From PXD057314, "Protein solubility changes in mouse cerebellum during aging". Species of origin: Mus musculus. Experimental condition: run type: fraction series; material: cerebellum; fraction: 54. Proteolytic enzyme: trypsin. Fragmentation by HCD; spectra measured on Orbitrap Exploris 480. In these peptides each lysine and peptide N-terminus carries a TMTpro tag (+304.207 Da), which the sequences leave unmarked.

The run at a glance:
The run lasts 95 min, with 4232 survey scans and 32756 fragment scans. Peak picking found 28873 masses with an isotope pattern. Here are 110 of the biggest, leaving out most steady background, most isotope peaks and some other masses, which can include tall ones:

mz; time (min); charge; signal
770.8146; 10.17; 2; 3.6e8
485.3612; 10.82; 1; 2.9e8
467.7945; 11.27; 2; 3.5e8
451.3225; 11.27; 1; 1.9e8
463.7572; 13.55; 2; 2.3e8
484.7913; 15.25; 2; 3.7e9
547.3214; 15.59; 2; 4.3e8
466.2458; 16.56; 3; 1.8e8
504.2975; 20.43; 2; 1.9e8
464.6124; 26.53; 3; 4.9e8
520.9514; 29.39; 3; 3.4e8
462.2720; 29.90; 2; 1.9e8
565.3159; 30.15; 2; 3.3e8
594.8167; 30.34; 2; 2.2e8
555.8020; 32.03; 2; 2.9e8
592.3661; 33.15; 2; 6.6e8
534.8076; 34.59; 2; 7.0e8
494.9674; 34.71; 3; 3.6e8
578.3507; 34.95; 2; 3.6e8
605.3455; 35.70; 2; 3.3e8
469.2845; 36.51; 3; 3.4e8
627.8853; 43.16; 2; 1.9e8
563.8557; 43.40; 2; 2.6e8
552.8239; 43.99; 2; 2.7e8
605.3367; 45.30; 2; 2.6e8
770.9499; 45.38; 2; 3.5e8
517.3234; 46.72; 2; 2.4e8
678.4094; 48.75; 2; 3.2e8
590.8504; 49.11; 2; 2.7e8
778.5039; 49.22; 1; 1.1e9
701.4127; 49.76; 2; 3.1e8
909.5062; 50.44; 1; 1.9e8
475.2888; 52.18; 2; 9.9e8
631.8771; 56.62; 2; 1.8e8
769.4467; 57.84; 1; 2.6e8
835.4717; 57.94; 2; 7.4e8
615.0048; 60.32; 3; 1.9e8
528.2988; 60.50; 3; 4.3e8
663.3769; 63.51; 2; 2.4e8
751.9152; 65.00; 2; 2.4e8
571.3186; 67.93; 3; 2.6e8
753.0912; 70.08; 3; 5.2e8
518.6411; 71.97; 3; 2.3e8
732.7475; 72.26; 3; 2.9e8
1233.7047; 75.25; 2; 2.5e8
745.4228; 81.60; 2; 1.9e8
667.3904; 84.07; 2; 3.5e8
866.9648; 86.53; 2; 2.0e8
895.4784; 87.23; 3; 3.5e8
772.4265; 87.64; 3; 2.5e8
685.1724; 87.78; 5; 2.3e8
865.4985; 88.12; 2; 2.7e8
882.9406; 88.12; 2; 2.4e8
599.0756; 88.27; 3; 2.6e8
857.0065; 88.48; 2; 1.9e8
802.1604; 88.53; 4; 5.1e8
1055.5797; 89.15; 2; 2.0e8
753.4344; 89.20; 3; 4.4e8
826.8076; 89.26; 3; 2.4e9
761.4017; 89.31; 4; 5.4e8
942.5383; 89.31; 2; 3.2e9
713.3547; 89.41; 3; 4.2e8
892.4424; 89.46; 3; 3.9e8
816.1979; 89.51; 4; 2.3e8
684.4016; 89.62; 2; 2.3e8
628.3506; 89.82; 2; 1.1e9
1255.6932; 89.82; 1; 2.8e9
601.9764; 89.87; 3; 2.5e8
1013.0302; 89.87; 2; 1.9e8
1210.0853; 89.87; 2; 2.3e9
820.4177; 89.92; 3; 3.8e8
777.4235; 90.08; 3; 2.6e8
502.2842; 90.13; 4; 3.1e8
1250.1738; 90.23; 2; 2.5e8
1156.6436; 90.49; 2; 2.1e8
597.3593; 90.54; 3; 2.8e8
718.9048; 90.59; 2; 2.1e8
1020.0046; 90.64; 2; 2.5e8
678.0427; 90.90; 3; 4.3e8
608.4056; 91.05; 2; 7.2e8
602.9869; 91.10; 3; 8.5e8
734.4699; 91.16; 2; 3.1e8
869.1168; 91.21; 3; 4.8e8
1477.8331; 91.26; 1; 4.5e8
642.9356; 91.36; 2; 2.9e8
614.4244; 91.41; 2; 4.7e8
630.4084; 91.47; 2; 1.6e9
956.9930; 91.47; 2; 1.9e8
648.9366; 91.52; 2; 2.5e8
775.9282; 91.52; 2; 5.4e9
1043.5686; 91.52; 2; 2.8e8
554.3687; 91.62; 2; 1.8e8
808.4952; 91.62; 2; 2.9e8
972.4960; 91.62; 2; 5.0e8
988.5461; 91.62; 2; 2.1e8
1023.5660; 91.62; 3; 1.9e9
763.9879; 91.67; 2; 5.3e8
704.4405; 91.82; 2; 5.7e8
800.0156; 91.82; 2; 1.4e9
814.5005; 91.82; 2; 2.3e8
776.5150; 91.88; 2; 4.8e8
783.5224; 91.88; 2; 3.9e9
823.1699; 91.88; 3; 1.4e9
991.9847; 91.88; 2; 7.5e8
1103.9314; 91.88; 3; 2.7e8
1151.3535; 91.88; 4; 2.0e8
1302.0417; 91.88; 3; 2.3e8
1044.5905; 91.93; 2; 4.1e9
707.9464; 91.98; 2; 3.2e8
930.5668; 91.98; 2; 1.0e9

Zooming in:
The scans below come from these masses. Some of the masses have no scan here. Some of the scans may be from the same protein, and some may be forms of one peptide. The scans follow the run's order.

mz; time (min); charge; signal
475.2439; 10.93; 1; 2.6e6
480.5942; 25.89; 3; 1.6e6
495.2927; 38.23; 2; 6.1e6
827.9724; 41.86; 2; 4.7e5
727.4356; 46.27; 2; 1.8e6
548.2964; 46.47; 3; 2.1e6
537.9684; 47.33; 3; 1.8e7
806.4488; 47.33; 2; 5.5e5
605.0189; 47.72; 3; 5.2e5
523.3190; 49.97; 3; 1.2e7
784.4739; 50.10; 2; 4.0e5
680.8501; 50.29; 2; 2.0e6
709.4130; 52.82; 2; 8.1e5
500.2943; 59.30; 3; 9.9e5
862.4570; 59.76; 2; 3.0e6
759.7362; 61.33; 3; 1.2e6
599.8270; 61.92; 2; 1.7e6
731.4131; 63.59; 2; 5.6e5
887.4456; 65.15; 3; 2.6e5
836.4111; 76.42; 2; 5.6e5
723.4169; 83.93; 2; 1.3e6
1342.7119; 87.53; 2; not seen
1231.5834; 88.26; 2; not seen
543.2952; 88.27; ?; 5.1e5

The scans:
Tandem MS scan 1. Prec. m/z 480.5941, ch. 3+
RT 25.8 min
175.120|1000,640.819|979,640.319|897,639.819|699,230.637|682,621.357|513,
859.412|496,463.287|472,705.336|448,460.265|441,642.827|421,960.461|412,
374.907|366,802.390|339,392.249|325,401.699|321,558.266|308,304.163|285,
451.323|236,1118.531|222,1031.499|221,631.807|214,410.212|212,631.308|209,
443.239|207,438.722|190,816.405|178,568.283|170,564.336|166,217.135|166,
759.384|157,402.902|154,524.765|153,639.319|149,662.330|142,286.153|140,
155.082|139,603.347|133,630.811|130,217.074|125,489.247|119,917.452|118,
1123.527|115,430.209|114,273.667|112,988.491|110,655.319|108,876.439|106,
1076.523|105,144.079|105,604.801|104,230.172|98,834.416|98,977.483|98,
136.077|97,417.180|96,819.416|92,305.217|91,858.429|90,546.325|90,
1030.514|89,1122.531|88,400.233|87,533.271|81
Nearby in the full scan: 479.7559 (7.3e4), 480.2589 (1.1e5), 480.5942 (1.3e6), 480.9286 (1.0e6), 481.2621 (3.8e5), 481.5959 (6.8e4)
Peaks accounted for: y1 at 175.120 | y2 at 304.163 | y3 at 460.265 | y3++ at 230.637 | y6 at 819.416 | y6++ at 410.212 | y7 at 876.439 | y7++ at 438.722 | y8 at 977.483 | y8++ at 489.247 | y9++ at 524.765 | b1 at 392.249 | b2 at 463.287 | b3 at 564.336 | b4 at 621.357 | y2-H2O at 286.153 | y3-NH3 at 443.239 | y4-NH3 at 558.266 | y5-NH3 at 705.336 | y6-NH3 at 802.390 | y6-NH3++ at 401.699 | y7-H2O at 858.429 | y7-NH3 at 859.412 | y7-NH3++ at 430.209 | y8-NH3 at 960.461 | y9-H2O at 1030.514 | y9-NH3 at 1031.499 | b3-H2O at 546.325 | b4-H2O at 603.347 | int(GP) at 155.082 | int(GPFD) at 417.180 | cleaved tag at 305.217
Proposed sequence: SATGPFDRER, probability 99%
From: Tropomodulin-3 (Tmod3, Q9JHJ0)

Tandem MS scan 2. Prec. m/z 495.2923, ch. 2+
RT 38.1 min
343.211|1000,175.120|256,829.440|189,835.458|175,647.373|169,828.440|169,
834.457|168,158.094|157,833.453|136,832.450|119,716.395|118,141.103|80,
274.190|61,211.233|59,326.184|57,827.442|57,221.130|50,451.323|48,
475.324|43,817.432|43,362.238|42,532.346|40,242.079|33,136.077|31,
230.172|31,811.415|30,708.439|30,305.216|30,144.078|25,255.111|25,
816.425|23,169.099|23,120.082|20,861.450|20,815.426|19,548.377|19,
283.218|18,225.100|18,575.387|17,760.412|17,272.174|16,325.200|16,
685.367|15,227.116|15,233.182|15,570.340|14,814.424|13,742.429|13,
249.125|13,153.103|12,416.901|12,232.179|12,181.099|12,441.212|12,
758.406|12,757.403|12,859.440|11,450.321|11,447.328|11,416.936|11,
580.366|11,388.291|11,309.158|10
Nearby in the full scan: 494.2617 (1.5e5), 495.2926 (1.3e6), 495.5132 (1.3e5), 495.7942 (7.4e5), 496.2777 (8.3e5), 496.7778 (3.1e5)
Peaks accounted for: y1 at 175.120 | y2 at 272.174 | y3 at 343.211 | b2 at 475.324 | b3 at 532.346 | b4 at 647.373 | y1-NH3 at 158.094 | y3-H2O at 325.200 | y3-NH3 at 326.184 | y4-NH3 at 441.212 | a2 at 447.328 | int(AP-CO) at 141.103 | int(AP) at 169.099 | cleaved tag at 305.216
Proposed sequence: LGGDAPR, probability 90%
From: Fanconi anemia group F protein (Fancf, E9Q5Z5)

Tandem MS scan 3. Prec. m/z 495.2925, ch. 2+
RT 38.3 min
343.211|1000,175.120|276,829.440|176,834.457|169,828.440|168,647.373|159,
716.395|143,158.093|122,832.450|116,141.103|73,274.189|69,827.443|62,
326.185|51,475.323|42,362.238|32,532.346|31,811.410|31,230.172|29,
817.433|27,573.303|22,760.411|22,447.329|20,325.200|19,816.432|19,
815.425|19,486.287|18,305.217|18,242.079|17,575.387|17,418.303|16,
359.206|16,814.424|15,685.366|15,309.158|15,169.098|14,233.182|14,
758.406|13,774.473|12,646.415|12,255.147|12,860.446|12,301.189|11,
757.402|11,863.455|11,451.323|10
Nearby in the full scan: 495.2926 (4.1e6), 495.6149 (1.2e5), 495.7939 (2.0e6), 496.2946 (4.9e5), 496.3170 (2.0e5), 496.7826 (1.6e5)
The same precursor as scan 2 and at about the same time. Shared peaks include that scan's b2, b3, b4, y1 and y3.
Peaks accounted for: y1 at 175.120 | y3 at 343.211 | b1 at 418.303 | b2 at 475.323 | b3 at 532.346 | b4 at 647.373 | y1-NH3 at 158.093 | y2-NH3 at 255.147 | y3-H2O at 325.200 | y3-NH3 at 326.185 | a2 at 447.329 | parent-H2O++ at 486.287 | int(AP-CO) at 141.103 | int(AP) at 169.098 | cleaved tag at 305.217
Proposed sequence: LGGDAPR, probability 85%
From: Fanconi anemia group F protein (Fancf, E9Q5Z5)

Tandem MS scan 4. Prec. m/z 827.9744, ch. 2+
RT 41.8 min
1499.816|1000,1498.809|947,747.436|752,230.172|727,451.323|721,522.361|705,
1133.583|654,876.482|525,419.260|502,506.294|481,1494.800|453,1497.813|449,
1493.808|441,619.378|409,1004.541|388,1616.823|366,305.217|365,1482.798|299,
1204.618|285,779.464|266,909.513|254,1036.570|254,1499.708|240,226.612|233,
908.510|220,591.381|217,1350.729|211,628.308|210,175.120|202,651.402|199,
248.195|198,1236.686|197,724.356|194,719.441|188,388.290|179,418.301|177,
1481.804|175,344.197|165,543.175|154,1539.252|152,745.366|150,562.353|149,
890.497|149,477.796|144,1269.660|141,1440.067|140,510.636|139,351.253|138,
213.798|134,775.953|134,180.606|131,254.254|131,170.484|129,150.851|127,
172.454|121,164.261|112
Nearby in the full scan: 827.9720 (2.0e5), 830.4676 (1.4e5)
Peaks accounted for: y1 at 451.323 | y2 at 522.361 | y3 at 651.402 | y4 at 779.464 | y5 at 908.510 | y6 at 1036.570 | y8 at 1236.686 | b1 at 419.260 | b2 at 506.294 | b3 at 619.378 | b4 at 747.436 | b5 at 876.482 | b6 at 1004.541 | b7 at 1133.583 | b8 at 1204.618 | y5-H2O at 890.497 | a3 at 591.381 | a4 at 719.441 | cleaved tag at 305.217 | y5 isotope at 909.513
Proposed sequence: NSLQEQEAK, probability 99%
From: Ubiquitin carboxyl-terminal hydrolase 34 (Usp34, Q6ZQ93)

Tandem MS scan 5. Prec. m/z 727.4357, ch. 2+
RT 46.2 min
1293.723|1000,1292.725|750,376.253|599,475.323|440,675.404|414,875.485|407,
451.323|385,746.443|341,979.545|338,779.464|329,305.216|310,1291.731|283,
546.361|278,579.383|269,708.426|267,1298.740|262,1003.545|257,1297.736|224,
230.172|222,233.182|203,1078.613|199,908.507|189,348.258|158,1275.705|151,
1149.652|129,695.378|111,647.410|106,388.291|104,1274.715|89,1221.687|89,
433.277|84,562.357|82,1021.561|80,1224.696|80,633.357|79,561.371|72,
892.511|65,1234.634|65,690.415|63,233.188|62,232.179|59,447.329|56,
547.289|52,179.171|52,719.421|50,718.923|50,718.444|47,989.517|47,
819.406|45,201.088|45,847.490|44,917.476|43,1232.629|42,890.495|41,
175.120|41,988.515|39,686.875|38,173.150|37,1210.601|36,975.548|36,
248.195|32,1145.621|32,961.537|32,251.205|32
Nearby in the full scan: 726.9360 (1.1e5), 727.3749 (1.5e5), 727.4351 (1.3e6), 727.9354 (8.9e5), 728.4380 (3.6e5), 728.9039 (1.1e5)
Peaks accounted for: y1 at 451.323 | y2 at 579.383 | y3 at 708.426 | y4 at 779.464 | y5 at 908.507 | y6 at 979.545 | y7 at 1078.613 | b1 at 376.253 | b2 at 475.323 | b3 at 546.361 | b4 at 675.404 | b5 at 746.443 | b6 at 875.485 | b7 at 1003.545 | y2-H2O at 561.371 | y2-NH3 at 562.357 | y3-H2O at 690.415 | y5-H2O at 890.495 | y6-H2O at 961.537 | a1 at 348.258 | a2 at 447.329 | a4 at 647.410 | a5 at 718.444 | a6 at 847.490 | a7 at 975.548 | parent-NH3++ at 718.923 | int(AE) at 201.088 | cleaved tag at 305.216 | parent-NH3++ isotope at 719.421
Proposed sequence: AVAEAEQK, probability 99%
From: Protein CBFA2T2 (Cbfa2t2, O70374)

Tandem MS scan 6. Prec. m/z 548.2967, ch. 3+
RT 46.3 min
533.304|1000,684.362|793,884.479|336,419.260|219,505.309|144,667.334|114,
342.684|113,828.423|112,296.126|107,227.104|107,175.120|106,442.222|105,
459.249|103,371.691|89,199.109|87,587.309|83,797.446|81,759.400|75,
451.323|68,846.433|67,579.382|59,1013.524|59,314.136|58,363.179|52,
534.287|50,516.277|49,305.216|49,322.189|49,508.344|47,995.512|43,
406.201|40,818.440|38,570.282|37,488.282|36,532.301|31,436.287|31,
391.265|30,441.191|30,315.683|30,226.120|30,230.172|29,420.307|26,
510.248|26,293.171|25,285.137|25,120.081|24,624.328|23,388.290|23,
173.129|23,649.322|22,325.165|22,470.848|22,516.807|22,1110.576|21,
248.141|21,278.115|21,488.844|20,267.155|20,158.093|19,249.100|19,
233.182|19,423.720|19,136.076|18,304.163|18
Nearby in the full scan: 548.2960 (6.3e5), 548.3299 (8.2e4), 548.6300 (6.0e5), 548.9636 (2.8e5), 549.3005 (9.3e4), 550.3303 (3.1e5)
Peaks accounted for: y1 at 175.120 | y2 at 322.189 | y3 at 459.249 | y4 at 587.309 | y5 at 684.362 | y5++ at 342.684 | y6 at 797.446 | y7 at 884.479 | y8 at 1013.524 | y9 at 1110.576 | b1 at 419.260 | b2 at 533.304 | b4 at 759.400 | b5 at 846.433 | y1-NH3 at 158.093 | y3-NH3 at 442.222 | y4-NH3 at 570.282 | y5-NH3 at 667.334 | y8-H2O at 995.512 | b2-NH3 at 516.277 | b5-H2O at 828.423 | a1 at 391.265 | a2 at 505.309 | a5 at 818.440 | int(PE-CO) at 199.109 | int(PQ) at 226.120 | int(PE) at 227.104 | int(HF) at 285.137 | int(PES-H2O) at 296.126 | int(PES) at 314.136 | int(PQH) at 363.179 | int(PQHF) at 510.248 | Imm-F at 120.081 | cleaved tag at 305.216
Proposed sequence: NNPESLPQHFR, probability 99%
From: LIM domain and actin-binding protein 1 (Lima1, Q9ERG0)

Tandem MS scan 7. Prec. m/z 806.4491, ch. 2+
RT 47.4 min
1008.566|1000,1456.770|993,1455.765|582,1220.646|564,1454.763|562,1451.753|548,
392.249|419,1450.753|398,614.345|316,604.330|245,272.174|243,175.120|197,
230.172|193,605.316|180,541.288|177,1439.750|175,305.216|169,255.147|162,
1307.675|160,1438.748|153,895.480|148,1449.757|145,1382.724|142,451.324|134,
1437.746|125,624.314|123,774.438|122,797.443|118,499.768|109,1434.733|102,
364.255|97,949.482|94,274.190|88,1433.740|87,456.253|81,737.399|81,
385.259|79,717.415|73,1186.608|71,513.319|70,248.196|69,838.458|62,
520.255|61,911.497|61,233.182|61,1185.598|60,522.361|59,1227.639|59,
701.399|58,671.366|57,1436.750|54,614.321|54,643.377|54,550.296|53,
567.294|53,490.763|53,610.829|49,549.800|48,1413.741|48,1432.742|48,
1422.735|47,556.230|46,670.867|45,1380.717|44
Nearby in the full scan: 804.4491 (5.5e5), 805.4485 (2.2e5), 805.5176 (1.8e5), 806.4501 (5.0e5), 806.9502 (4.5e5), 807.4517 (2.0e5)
Peaks accounted for: y1 at 175.120 | y2 at 272.174 | y3 at 385.259 | y4 at 513.319 | y6 at 701.399 | y7 at 838.458 | y8 at 895.480 | y9 at 1008.566 | y11 at 1220.646 | y11++ at 610.829 | b1 at 392.249 | b3 at 604.330 | b4 at 717.415 | b5 at 774.438 | b6 at 911.497 | b6++ at 456.253 | b7++ at 499.768 | b8++ at 550.296 | b9 at 1227.639 | b9++ at 614.321 | b10++ at 670.867 | y2-NH3 at 255.147 | b7-H2O++ at 490.763 | b8-H2O++ at 541.288 | b9-H2O++ at 605.316 | a1 at 364.255 | parent-H2O++ at 797.443 | int(PDLGH) at 520.255 | cleaved tag at 305.216 | b10++ isotope at 671.366
Proposed sequence: SPDLGHSTQIPR, probability 99%
From: Phosphofurin acidic cluster sorting protein 1 (Pacs1, Q8K212)

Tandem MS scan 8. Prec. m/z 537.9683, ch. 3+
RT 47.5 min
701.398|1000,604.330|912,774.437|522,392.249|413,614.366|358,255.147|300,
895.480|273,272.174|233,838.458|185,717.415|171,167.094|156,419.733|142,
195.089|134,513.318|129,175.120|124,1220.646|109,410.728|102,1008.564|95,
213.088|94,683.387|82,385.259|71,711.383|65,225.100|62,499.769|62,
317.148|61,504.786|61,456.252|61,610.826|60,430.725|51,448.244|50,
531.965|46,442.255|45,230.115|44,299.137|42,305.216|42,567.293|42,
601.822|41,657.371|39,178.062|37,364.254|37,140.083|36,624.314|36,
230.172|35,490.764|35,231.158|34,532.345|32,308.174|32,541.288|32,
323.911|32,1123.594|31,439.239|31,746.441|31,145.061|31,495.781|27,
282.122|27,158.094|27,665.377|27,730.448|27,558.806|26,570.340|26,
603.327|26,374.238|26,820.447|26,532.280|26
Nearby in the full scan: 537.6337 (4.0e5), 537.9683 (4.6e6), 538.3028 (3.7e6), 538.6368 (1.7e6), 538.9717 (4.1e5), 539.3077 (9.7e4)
The same neutral mass as scan 7, at another charge and at about the same time. The peaks in common include that scan's y3, y4, y6, y7, y8, y9, y11 and y11++.
Peaks accounted for: y1 at 175.120 | y2 at 272.174 | y3 at 385.259 | y4 at 513.318 | y5 at 614.366 | y6 at 701.398 | y7 at 838.458 | y7++ at 419.733 | y8 at 895.480 | y8++ at 448.244 | y9 at 1008.564 | y9++ at 504.786 | y10 at 1123.594 | y11 at 1220.646 | y11++ at 610.826 | b1 at 392.249 | b3 at 604.330 | b4 at 717.415 | b5 at 774.437 | b6++ at 456.252 | b7++ at 499.769 | y1-NH3 at 158.094 | y2-NH3 at 255.147 | y6-H2O at 683.387 | y7-H2O at 820.447 | y7-H2O++ at 410.728 | y8-H2O++ at 439.239 | y9-H2O++ at 495.781 | y11-H2O++ at 601.822 | b7-H2O++ at 490.764 | b8-H2O++ at 541.288 | a1 at 364.254 | a5 at 746.441 | parent-H2O+++ at 531.965 | int(GH-CO) at 167.094 | int(GH) at 195.089 | int(PD) at 213.088 | int(HS) at 225.100 | int(TQ) at 230.115 | int(GHS) at 282.122 | int(STQ-H2O) at 299.137 | int(LGH) at 308.174 | int(STQ) at 317.148 | cleaved tag at 305.216
Proposed sequence: SPDLGHSTQIPR, probability 99%
From: Phosphofurin acidic cluster sorting protein 1 (Pacs1, Q8K212)

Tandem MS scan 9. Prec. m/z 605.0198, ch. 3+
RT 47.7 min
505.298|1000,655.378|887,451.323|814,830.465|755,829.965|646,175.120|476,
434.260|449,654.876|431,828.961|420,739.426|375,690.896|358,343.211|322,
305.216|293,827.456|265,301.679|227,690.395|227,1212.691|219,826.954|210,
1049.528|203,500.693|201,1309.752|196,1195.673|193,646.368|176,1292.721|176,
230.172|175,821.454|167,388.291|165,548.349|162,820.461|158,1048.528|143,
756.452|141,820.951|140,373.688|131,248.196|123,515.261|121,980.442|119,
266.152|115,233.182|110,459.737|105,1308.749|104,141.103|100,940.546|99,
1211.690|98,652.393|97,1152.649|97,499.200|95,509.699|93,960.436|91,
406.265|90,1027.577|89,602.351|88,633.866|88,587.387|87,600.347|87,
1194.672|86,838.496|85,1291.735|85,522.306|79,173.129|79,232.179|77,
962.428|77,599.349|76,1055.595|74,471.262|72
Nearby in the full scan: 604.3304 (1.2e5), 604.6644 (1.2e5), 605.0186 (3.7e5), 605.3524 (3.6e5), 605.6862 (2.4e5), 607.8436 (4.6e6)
Peaks accounted for: y1 at 175.120 | y3 at 343.211 | y7 at 756.452 | y10++ at 522.306 | y12 at 1211.690 | y13 at 1308.749 | y13++ at 654.876 | y14++ at 690.395 | b1 at 434.260 | b2 at 505.298 | b3 at 602.351 | y6-NH3 at 652.393 | y7-NH3 at 739.426 | y8-NH3 at 838.496 | y12-NH3 at 1194.672 | y13-NH3++ at 646.368 | a1 at 406.265 | int(APP) at 266.152 | cleaved tag at 305.216 | y14++ isotope at 690.896
Proposed sequence: EAPPASTVSGIRPAR, probability 99%
From: Oxidation resistance protein 1 (Oxr1, Q4KMM3)

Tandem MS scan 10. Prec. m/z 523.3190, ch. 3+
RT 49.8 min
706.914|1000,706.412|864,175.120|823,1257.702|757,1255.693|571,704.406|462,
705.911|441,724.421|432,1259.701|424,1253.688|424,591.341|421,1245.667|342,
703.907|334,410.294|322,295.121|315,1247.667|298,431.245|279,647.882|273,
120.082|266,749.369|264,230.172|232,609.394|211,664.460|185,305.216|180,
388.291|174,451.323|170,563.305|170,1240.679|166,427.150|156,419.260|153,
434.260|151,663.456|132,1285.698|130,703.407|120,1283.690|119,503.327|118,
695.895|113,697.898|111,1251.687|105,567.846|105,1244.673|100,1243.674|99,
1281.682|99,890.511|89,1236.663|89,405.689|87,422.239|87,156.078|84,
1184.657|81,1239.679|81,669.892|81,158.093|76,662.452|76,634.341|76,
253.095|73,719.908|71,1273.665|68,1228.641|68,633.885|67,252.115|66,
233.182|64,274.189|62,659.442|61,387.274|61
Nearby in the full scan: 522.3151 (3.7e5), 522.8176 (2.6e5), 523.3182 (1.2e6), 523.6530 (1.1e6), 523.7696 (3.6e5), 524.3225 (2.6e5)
Peaks accounted for: y1 at 175.120 | y2 at 274.189 | y3 at 387.274 | y4++ at 410.294 | y6++ at 503.327 | y7++ at 567.846 | b1 at 434.260 | b2 at 563.305 | b3 at 634.341 | b4 at 749.369 | b5++ at 591.341 | b6++ at 647.882 | y1-NH3 at 158.093 | cleaved tag at 305.216
Proposed sequence: EEADKLVR, probability 99%
From: Heterogeneous nuclear ribonucleoprotein U-like protein 1 (Hnrnpul1, Q8VDM6)

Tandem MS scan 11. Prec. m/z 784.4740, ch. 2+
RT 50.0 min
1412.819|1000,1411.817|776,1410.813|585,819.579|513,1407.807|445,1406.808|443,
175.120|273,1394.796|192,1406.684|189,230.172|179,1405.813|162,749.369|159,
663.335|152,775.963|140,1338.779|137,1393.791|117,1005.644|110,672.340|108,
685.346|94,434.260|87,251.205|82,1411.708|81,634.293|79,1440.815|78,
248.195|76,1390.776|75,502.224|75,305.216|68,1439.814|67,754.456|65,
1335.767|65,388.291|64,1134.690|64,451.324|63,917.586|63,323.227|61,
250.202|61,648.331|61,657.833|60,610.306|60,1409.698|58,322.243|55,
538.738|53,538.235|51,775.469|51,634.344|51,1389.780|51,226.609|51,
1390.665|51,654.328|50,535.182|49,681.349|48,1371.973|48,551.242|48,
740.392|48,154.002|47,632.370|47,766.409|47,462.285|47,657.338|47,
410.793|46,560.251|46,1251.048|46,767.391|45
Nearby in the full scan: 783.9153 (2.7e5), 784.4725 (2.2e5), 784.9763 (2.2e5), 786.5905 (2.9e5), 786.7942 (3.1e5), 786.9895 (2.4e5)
Same neutral mass as scan 10, in a different charge state and at about the same time. The peaks in common include scan 10's b1, b3, b4 and y1.
Peaks accounted for: y1 at 175.120 | y4 at 819.579 | y6 at 1005.644 | y7 at 1134.690 | b1 at 434.260 | b3 at 634.344 | b4 at 749.369 | y5-NH3 at 917.586 | parent-H2O++ at 775.469 | parent-NH3++ at 775.963 | cleaved tag at 305.216
Proposed sequence: EEADKLVR, probability 99%
From: Heterogeneous nuclear ribonucleoprotein U-like protein 1 (Hnrnpul1, Q8VDM6)

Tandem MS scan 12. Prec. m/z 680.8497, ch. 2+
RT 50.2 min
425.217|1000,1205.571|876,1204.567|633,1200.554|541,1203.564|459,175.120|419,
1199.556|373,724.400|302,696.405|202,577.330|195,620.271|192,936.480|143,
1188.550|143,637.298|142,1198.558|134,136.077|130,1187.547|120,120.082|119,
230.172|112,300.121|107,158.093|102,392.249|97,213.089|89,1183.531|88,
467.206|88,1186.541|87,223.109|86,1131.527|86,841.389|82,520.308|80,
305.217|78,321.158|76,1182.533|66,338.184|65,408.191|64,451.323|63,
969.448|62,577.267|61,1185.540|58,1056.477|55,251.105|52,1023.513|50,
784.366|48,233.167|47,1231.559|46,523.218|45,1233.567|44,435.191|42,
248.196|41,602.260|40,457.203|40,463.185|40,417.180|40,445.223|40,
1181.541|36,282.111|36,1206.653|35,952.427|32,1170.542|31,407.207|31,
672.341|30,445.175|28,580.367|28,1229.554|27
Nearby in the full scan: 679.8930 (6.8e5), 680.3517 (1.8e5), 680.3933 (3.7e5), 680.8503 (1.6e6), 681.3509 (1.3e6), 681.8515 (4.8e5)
Peaks accounted for: y1 at 175.120 | y2 at 338.184 | y3 at 425.217 | y5 at 637.298 | y6 at 784.366 | y7 at 841.389 | y8 at 969.448 | b1 at 392.249 | b2 at 520.308 | b3 at 577.330 | b4 at 724.400 | b6 at 936.480 | b7 at 1023.513 | y1-NH3 at 158.093 | y2-NH3 at 321.158 | y3-H2O at 407.207 | y3-NH3 at 408.191 | y4-NH3 at 523.218 | y5-NH3 at 620.271 | y8-NH3 at 952.427 | a4 at 696.405 | parent-NH3++ at 672.341 | int(PDS-H2O) at 282.111 | int(PDS) at 300.121 | int(GFPD) at 417.180 | int(PDSY) at 463.185 | Imm-F at 120.082 | Imm-Y at 136.077 | cleaved tag at 305.217
Proposed sequence: SQGFPDSYR, probability 99%
From: DNA (cytosine-5)-methyltransferase 1 (Dnmt1, P13864)

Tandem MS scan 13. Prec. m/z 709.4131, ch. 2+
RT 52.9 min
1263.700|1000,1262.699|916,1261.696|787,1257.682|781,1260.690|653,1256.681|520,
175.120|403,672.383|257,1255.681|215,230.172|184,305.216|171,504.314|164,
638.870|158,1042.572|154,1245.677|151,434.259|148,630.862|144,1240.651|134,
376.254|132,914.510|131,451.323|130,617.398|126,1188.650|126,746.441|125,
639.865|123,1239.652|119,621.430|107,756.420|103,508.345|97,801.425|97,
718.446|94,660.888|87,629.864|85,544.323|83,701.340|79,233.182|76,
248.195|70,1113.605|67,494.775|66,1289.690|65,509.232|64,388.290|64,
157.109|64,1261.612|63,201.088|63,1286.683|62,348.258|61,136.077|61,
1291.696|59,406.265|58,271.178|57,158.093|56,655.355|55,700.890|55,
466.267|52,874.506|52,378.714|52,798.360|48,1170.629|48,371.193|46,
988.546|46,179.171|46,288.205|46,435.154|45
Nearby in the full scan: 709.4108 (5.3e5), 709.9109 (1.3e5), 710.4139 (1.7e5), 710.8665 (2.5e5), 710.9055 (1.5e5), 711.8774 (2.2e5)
Peaks accounted for: y1 at 175.120 | y2 at 288.205 | y6 at 544.323 | y7 at 672.383 | y8 at 801.425 | y9 at 914.510 | y10 at 1042.572 | b1 at 376.254 | b2 at 504.314 | b3 at 617.398 | b4 at 746.441 | b5 at 874.506 | b7 at 988.546 | y1-H2O at 157.109 | y1-NH3 at 158.093 | y2-NH3 at 271.178 | y7-NH3 at 655.355 | a1 at 348.258 | a4 at 718.446 | int(QLE) at 371.193 | cleaved tag at 305.216
Proposed sequence: AQLEQGGAALR, probability 99%
From: Coiled-coil and C2 domain-containing protein 1A (Cc2d1a, Q8K1A6)

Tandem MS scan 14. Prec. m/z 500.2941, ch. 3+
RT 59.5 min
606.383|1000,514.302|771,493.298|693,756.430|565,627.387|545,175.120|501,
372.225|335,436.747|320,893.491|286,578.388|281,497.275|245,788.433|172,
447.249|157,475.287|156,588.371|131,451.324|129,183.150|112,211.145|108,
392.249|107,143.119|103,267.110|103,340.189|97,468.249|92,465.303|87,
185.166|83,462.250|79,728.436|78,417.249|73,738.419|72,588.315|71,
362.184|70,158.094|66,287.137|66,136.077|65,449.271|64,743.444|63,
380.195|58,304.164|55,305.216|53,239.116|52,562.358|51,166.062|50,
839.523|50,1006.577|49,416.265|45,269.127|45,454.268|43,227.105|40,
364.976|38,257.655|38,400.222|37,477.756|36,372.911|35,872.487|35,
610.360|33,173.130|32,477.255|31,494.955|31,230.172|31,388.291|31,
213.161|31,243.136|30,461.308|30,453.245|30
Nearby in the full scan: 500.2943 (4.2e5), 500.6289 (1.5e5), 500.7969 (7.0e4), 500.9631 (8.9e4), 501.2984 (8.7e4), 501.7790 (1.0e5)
Peaks accounted for: y1 at 175.120 | y2 at 304.164 | y3 at 417.249 | y4 at 514.302 | y4++ at 257.655 | y5 at 627.387 | y6 at 756.430 | y7 at 893.491 | y7++ at 447.249 | y8 at 1006.577 | b1 at 392.249 | b2 at 493.298 | b3 at 606.383 | b4 at 743.444 | b4++ at 372.225 | b5 at 872.487 | b5++ at 436.747 | y1-NH3 at 158.094 | y2-NH3 at 287.137 | y3-NH3 at 400.222 | y4-NH3 at 497.275 | y5-NH3 at 610.360 | y6-H2O at 738.419 | b2-H2O at 475.287 | b3-H2O at 588.371 | a2 at 465.303 | a3 at 578.388 | int(LP-CO) at 183.150 | int(LP) at 211.145 | int(HE-CO) at 239.116 | int(EL) at 243.136 | int(HE) at 267.110 | int(ELP) at 340.189 | int(IHE-H2O) at 362.184 | int(IHE) at 380.195 | cleaved tag at 305.216
Proposed sequence: STIHELPLER, probability 99%
From: Protein phosphatase Slingshot homolog 2 (Ssh2, Q5SW75)

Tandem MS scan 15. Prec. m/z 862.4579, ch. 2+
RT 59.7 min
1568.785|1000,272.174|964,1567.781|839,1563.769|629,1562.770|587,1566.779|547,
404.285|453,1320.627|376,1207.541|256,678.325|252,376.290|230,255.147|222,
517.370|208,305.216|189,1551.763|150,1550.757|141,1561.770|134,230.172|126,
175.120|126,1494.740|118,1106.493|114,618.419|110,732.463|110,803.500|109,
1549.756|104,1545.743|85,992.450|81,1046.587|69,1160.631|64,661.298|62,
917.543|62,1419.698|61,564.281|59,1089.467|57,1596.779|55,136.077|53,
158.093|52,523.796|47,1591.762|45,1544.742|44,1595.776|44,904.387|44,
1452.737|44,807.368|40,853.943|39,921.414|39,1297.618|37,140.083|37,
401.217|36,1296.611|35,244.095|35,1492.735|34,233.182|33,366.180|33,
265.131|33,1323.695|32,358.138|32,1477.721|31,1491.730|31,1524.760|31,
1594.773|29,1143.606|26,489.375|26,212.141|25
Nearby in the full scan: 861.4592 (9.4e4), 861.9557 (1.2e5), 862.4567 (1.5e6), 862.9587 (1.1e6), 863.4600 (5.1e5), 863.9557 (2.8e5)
Peaks accounted for: y1 at 175.120 | y2 at 272.174 | y3 at 401.217 | y4 at 564.281 | y5 at 678.325 | y6 at 807.368 | y7 at 921.414 | y8 at 992.450 | y9 at 1106.493 | y10 at 1207.541 | y11 at 1320.627 | b1 at 404.285 | b2 at 517.370 | b3 at 618.419 | b4 at 732.463 | b5 at 803.500 | b6 at 917.543 | b7 at 1046.587 | b8 at 1160.631 | b9 at 1323.695 | b10 at 1452.737 | y1-NH3 at 158.093 | y2-NH3 at 255.147 | y5-NH3 at 661.298 | y7-NH3 at 904.387 | y9-NH3 at 1089.467 | b8-NH3 at 1143.606 | a1 at 376.290 | a2 at 489.375 | parent-NH3++ at 853.943 | int(NE) at 244.095 | int(NEN) at 358.138 | Imm-Y at 136.077 | cleaved tag at 305.216
Proposed sequence: VITNANENYEPR, probability 99%
From: Complement C1q subcomponent subunit B (C1qb, P14106)

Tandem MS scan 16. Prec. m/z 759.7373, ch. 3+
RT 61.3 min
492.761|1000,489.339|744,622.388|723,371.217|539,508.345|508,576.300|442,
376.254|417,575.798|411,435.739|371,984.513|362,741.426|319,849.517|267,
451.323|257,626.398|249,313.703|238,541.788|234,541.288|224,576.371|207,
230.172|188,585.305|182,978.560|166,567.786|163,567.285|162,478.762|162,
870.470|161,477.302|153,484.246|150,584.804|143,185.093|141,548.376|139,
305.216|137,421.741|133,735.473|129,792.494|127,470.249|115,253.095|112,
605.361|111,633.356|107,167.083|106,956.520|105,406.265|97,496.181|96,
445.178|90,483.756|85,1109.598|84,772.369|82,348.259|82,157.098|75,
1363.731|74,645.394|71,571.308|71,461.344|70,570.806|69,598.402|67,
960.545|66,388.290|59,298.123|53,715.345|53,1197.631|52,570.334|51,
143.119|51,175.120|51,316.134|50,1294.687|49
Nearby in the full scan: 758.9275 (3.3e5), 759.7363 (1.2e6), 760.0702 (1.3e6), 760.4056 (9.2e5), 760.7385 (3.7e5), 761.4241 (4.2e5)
Peaks accounted for: y1 at 451.323 | y2 at 508.345 | y3 at 622.388 | y4 at 735.473 | y5 at 792.494 | y6 at 849.517 | y7 at 978.560 | y8 at 1109.598 | b1 at 376.254 | b2 at 489.339 | b3 at 626.398 | b3++ at 313.703 | b4 at 741.426 | b4++ at 371.217 | b5 at 870.470 | b5++ at 435.739 | b6 at 984.513 | b6++ at 492.761 | b7++ at 541.288 | b8++ at 584.804 | y3-NH3 at 605.361 | y7-H2O at 960.545 | b6-H2O++ at 483.756 | b6-NH3++ at 484.246 | b8-H2O++ at 575.798 | a1 at 348.259 | a2 at 461.344 | a3 at 598.402 | a6 at 956.520 | int(PS-CO) at 157.098 | int(PS-H2O) at 167.083 | int(PS) at 185.093 | int(HD) at 253.095 | int(PSM-H2O) at 298.123 | int(PSM) at 316.134 | int(PSME) at 445.178 | int(HDEN) at 496.181 | cleaved tag at 305.216 | b7++ isotope at 541.788 | b8-H2O++ isotope at 576.300 | b8++ isotope at 585.305
Proposed sequence: AIHDENPSMEGGINGK, probability 99%
From: DNA (cytosine-5)-methyltransferase 1 (Dnmt1, P13864)

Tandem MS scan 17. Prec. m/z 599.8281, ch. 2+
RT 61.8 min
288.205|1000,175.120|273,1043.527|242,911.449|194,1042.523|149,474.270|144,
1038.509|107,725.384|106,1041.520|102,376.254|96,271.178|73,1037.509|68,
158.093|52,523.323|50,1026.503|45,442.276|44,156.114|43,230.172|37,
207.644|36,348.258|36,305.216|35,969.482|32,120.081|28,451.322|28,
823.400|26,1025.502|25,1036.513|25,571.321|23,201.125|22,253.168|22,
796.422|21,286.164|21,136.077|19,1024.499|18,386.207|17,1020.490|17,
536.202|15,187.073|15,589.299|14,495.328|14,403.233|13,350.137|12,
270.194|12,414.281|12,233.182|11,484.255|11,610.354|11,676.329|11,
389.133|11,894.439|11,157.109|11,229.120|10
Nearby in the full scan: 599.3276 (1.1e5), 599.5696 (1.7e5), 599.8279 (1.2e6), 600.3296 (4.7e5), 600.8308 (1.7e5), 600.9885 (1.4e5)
Peaks accounted for: y1 at 175.120 | y2 at 288.205 | y3 at 403.233 | y4 at 474.270 | y5 at 589.299 | y6 at 676.329 | y7 at 823.400 | b1 at 376.254 | b2 at 523.323 | b3 at 610.354 | b4 at 725.384 | b5 at 796.422 | b6 at 911.449 | y1-H2O at 157.109 | y1-NH3 at 158.093 | y2-H2O at 270.194 | y2-NH3 at 271.178 | y3-NH3 at 386.207 | a1 at 348.258 | a2 at 495.328 | int(DA) at 187.073 | int(DL-CO) at 201.125 | int(DL) at 229.120 | int(FSD) at 350.137 | int(SDAD) at 389.133 | Imm-F at 120.081 | cleaved tag at 305.216
Proposed sequence: AFSDADLR, probability 99%
From: Cytochrome P450 4X1 (Cyp4x1, Q6A152)

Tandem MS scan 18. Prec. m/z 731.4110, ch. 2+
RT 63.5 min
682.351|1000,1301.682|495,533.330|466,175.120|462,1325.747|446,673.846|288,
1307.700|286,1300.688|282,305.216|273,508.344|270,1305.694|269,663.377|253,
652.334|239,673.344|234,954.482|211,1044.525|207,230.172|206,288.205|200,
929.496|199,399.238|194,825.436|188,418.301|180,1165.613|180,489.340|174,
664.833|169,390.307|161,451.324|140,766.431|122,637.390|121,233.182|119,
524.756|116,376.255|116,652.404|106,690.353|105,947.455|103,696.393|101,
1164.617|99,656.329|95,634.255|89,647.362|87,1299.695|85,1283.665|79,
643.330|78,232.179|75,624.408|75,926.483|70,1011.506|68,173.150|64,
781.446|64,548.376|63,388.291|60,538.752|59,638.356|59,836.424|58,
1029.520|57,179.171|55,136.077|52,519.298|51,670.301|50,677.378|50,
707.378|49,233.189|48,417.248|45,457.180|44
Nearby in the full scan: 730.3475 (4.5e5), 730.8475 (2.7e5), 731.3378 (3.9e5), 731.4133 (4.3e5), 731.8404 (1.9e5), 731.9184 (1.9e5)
Peaks accounted for: y1 at 451.324 | y2 at 508.344 | y3 at 637.390 | y4 at 766.431 | y5 at 929.496 | y6 at 1044.525 | b1 at 418.301 | b2 at 533.330 | b3 at 696.393 | b4 at 825.436 | b5 at 954.482 | b6 at 1011.506 | a1 at 390.307 | a5 at 926.483 | Imm-Y at 136.077 | cleaved tag at 305.216
Proposed sequence: IDYEEGK, probability 99%
From: PHD finger protein 20-like protein 1 (Phf20l1, Q8CCJ9)

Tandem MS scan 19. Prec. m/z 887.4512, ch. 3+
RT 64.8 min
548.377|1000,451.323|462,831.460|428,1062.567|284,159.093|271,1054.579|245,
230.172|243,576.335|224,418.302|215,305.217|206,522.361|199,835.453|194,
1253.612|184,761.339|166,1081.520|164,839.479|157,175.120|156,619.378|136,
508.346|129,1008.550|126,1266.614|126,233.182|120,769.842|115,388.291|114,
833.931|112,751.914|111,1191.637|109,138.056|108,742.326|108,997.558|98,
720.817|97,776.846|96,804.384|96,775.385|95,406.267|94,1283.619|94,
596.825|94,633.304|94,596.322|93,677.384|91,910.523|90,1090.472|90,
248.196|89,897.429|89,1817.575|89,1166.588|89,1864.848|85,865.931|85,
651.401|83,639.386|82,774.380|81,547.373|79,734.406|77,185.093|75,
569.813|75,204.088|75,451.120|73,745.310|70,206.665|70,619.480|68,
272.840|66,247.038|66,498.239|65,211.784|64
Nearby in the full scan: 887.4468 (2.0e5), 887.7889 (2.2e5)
Peaks accounted for: y1 at 451.323 | y2 at 522.361 | y3 at 651.401 | y5 at 839.479 | y6 at 910.523 | y7 at 997.558 | y8 at 1054.579 | y9 at 1191.637 | y9++ at 596.322 | b3 at 576.335 | b4 at 677.384 | b5 at 734.406 | b6 at 835.453 | b8 at 1081.520 | b10 at 1283.619 | Imm-W at 159.093 | cleaved tag at 305.217 | y9++ isotope at 596.825
Proposed sequence: AAETGTMDTTWHGSASTEAK, probability 99%
From: Protein prune homolog 2 (Prune2, Q52KR3)

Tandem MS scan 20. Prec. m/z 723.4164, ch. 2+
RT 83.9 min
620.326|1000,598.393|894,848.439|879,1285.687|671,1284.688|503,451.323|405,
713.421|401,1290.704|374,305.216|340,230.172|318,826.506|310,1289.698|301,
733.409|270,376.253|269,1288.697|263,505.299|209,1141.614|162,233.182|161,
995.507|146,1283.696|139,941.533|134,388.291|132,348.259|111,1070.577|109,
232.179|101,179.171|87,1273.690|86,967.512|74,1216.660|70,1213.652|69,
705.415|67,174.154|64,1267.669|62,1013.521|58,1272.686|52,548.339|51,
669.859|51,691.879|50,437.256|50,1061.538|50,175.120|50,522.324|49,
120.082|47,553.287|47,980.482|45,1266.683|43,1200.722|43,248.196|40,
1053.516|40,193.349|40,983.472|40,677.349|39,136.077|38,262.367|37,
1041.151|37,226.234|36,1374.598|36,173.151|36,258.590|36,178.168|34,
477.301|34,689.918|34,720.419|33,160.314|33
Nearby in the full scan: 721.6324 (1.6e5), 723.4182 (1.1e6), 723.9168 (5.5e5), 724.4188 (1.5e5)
Peaks accounted for: y1 at 451.323 | y2 at 598.393 | y3 at 713.421 | y4 at 826.506 | y5 at 941.533 | y6 at 1070.577 | b1 at 376.253 | b2 at 505.299 | b3 at 620.326 | b4 at 733.409 | b5 at 848.439 | b6 at 995.507 | a1 at 348.259 | a2 at 477.301 | a4 at 705.415 | a6 at 967.512 | Imm-F at 120.082 | cleaved tag at 305.216
Proposed sequence: AEDIDFK, probability 99%
From: GPI inositol-deacylase (Pgap1, Q3UUQ7)

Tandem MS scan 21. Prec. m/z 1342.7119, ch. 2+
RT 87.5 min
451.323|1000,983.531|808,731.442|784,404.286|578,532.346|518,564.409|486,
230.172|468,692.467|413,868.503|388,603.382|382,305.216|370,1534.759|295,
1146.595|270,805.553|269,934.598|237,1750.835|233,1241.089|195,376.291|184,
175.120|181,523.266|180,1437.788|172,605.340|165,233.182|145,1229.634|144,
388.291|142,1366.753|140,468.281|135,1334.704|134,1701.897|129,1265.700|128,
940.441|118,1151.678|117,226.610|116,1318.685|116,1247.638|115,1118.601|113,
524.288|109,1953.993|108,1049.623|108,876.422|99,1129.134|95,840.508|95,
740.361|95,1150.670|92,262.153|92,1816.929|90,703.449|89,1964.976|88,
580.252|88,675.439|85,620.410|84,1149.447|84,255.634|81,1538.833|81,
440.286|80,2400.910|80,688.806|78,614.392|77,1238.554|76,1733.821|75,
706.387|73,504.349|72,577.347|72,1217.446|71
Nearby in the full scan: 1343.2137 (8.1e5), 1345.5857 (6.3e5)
Peaks accounted for: y1 at 451.323 | y2 at 564.409 | y3 at 692.467 | y4 at 805.553 | y5 at 934.598 | y6 at 1049.623 | y7 at 1150.670 | y8 at 1265.700 | y9 at 1366.753 | y10 at 1437.788 | y11 at 1538.833 | y12 at 1701.897 | y13 at 1816.929 | y14 at 1953.993 | b1 at 404.286 | b2 at 532.346 | b3 at 603.382 | b4 at 731.442 | b5 at 868.503 | b6 at 983.531 | b7 at 1146.595 | b8 at 1247.638 | b9 at 1318.685 | b11 at 1534.759 | b13 at 1750.835 | b14++ at 940.441 | y3-NH3 at 675.439 | b8-H2O at 1229.634 | b13-NH3 at 1733.821 | a1 at 376.291 | a2 at 504.349 | a4 at 703.449 | a5 at 840.508 | a7 at 1118.601 | cleaved tag at 305.216 | y7 isotope at 1151.678
Proposed sequence: VQAQHDYTATDTDELQLK, probability 99%
From: Myc box-dependent-interacting protein 1 (Bin1, O08539)

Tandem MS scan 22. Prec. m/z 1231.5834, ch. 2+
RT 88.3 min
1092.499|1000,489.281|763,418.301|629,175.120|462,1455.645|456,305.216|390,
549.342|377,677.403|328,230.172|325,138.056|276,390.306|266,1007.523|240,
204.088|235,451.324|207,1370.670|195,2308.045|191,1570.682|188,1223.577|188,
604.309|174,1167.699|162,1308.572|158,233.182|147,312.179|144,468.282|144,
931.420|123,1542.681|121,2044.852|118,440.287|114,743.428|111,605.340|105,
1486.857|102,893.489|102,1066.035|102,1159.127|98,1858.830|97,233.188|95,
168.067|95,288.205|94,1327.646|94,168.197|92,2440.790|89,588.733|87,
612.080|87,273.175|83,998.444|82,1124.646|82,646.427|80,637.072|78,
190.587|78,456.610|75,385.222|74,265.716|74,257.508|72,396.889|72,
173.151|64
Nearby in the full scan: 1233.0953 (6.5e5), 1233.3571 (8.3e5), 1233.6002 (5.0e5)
Peaks accounted for: y1 at 175.120 | y2 at 288.205 | y4 at 489.281 | y5 at 604.309 | y10 at 1092.499 | y12 at 1308.572 | y13 at 1455.645 | y14 at 1570.682 | y18 at 2044.852 | b1 at 418.301 | b2 at 549.342 | b3 at 677.403 | b6 at 1007.523 | b9 at 1370.670 | y3-NH3 at 385.222 | y8-NH3 at 931.420 | a1 at 390.306 | cleaved tag at 305.216
Proposed sequence: IMQSQDFTDGSNTEDSNLR, probability 99%
From: Early estrogen-induced gene 1 protein (Eeig1, Q78T81)

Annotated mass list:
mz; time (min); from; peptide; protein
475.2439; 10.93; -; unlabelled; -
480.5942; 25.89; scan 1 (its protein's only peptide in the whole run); SATGPFDRER; Tmod3 (rests on one peptide)
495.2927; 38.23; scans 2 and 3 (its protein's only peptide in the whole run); LGGDAPR; Fancf (rests on one peptide)
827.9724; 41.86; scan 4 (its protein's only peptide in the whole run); NSLQEQEAK; Usp34 (rests on one peptide)
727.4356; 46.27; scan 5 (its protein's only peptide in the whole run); AVAEAEQK; Cbfa2t2 (rests on one peptide)
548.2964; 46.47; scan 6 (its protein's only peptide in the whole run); NNPESLPQHFR; Lima1 (rests on one peptide)
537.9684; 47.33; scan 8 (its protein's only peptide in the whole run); SPDLGHSTQIPR; Pacs1 (rests on one peptide)
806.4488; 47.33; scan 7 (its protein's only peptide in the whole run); SPDLGHSTQIPR; Pacs1 (rests on one peptide)
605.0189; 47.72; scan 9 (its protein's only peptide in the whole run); EAPPASTVSGIRPAR; Oxr1 (rests on one peptide)
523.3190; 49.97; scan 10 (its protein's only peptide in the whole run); EEADKLVR; Hnrnpul1 (rests on one peptide)
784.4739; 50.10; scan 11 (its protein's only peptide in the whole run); EEADKLVR; Hnrnpul1 (rests on one peptide)
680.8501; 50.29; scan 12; SQGFPDSYR; Dnmt1
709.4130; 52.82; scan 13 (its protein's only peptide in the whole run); AQLEQGGAALR; Cc2d1a (rests on one peptide)
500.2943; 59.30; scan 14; STIHELPLER; Ssh2
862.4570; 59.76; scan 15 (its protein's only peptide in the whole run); VITNANENYEPR; C1qb (rests on one peptide)
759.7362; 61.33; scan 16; AIHDENPSMEGGINGK; Dnmt1
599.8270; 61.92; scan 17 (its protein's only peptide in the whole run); AFSDADLR; Cyp4x1 (rests on one peptide)
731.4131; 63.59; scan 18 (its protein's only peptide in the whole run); IDYEEGK; Phf20l1 (rests on one peptide)
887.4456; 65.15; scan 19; AAETGTMDTTWHGSASTEAK; Prune2
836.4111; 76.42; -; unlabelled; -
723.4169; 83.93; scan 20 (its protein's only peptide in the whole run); AEDIDFK; Pgap1 (rests on one peptide)
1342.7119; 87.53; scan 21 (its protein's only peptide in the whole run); VQAQHDYTATDTDELQLK; Bin1 (rests on one peptide)
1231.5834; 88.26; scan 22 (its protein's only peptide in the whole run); IMQSQDFTDGSNTEDSNLR; Eeig1 (rests on one peptide)
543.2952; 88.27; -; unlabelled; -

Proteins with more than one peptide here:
- Scans 12 and 16: 2 peptides of DNA (cytosine-5)-methyltransferase 1 (Dnmt1, P13864). These scans cover residues 447-462 and 1558-1566 of its 1620 residues.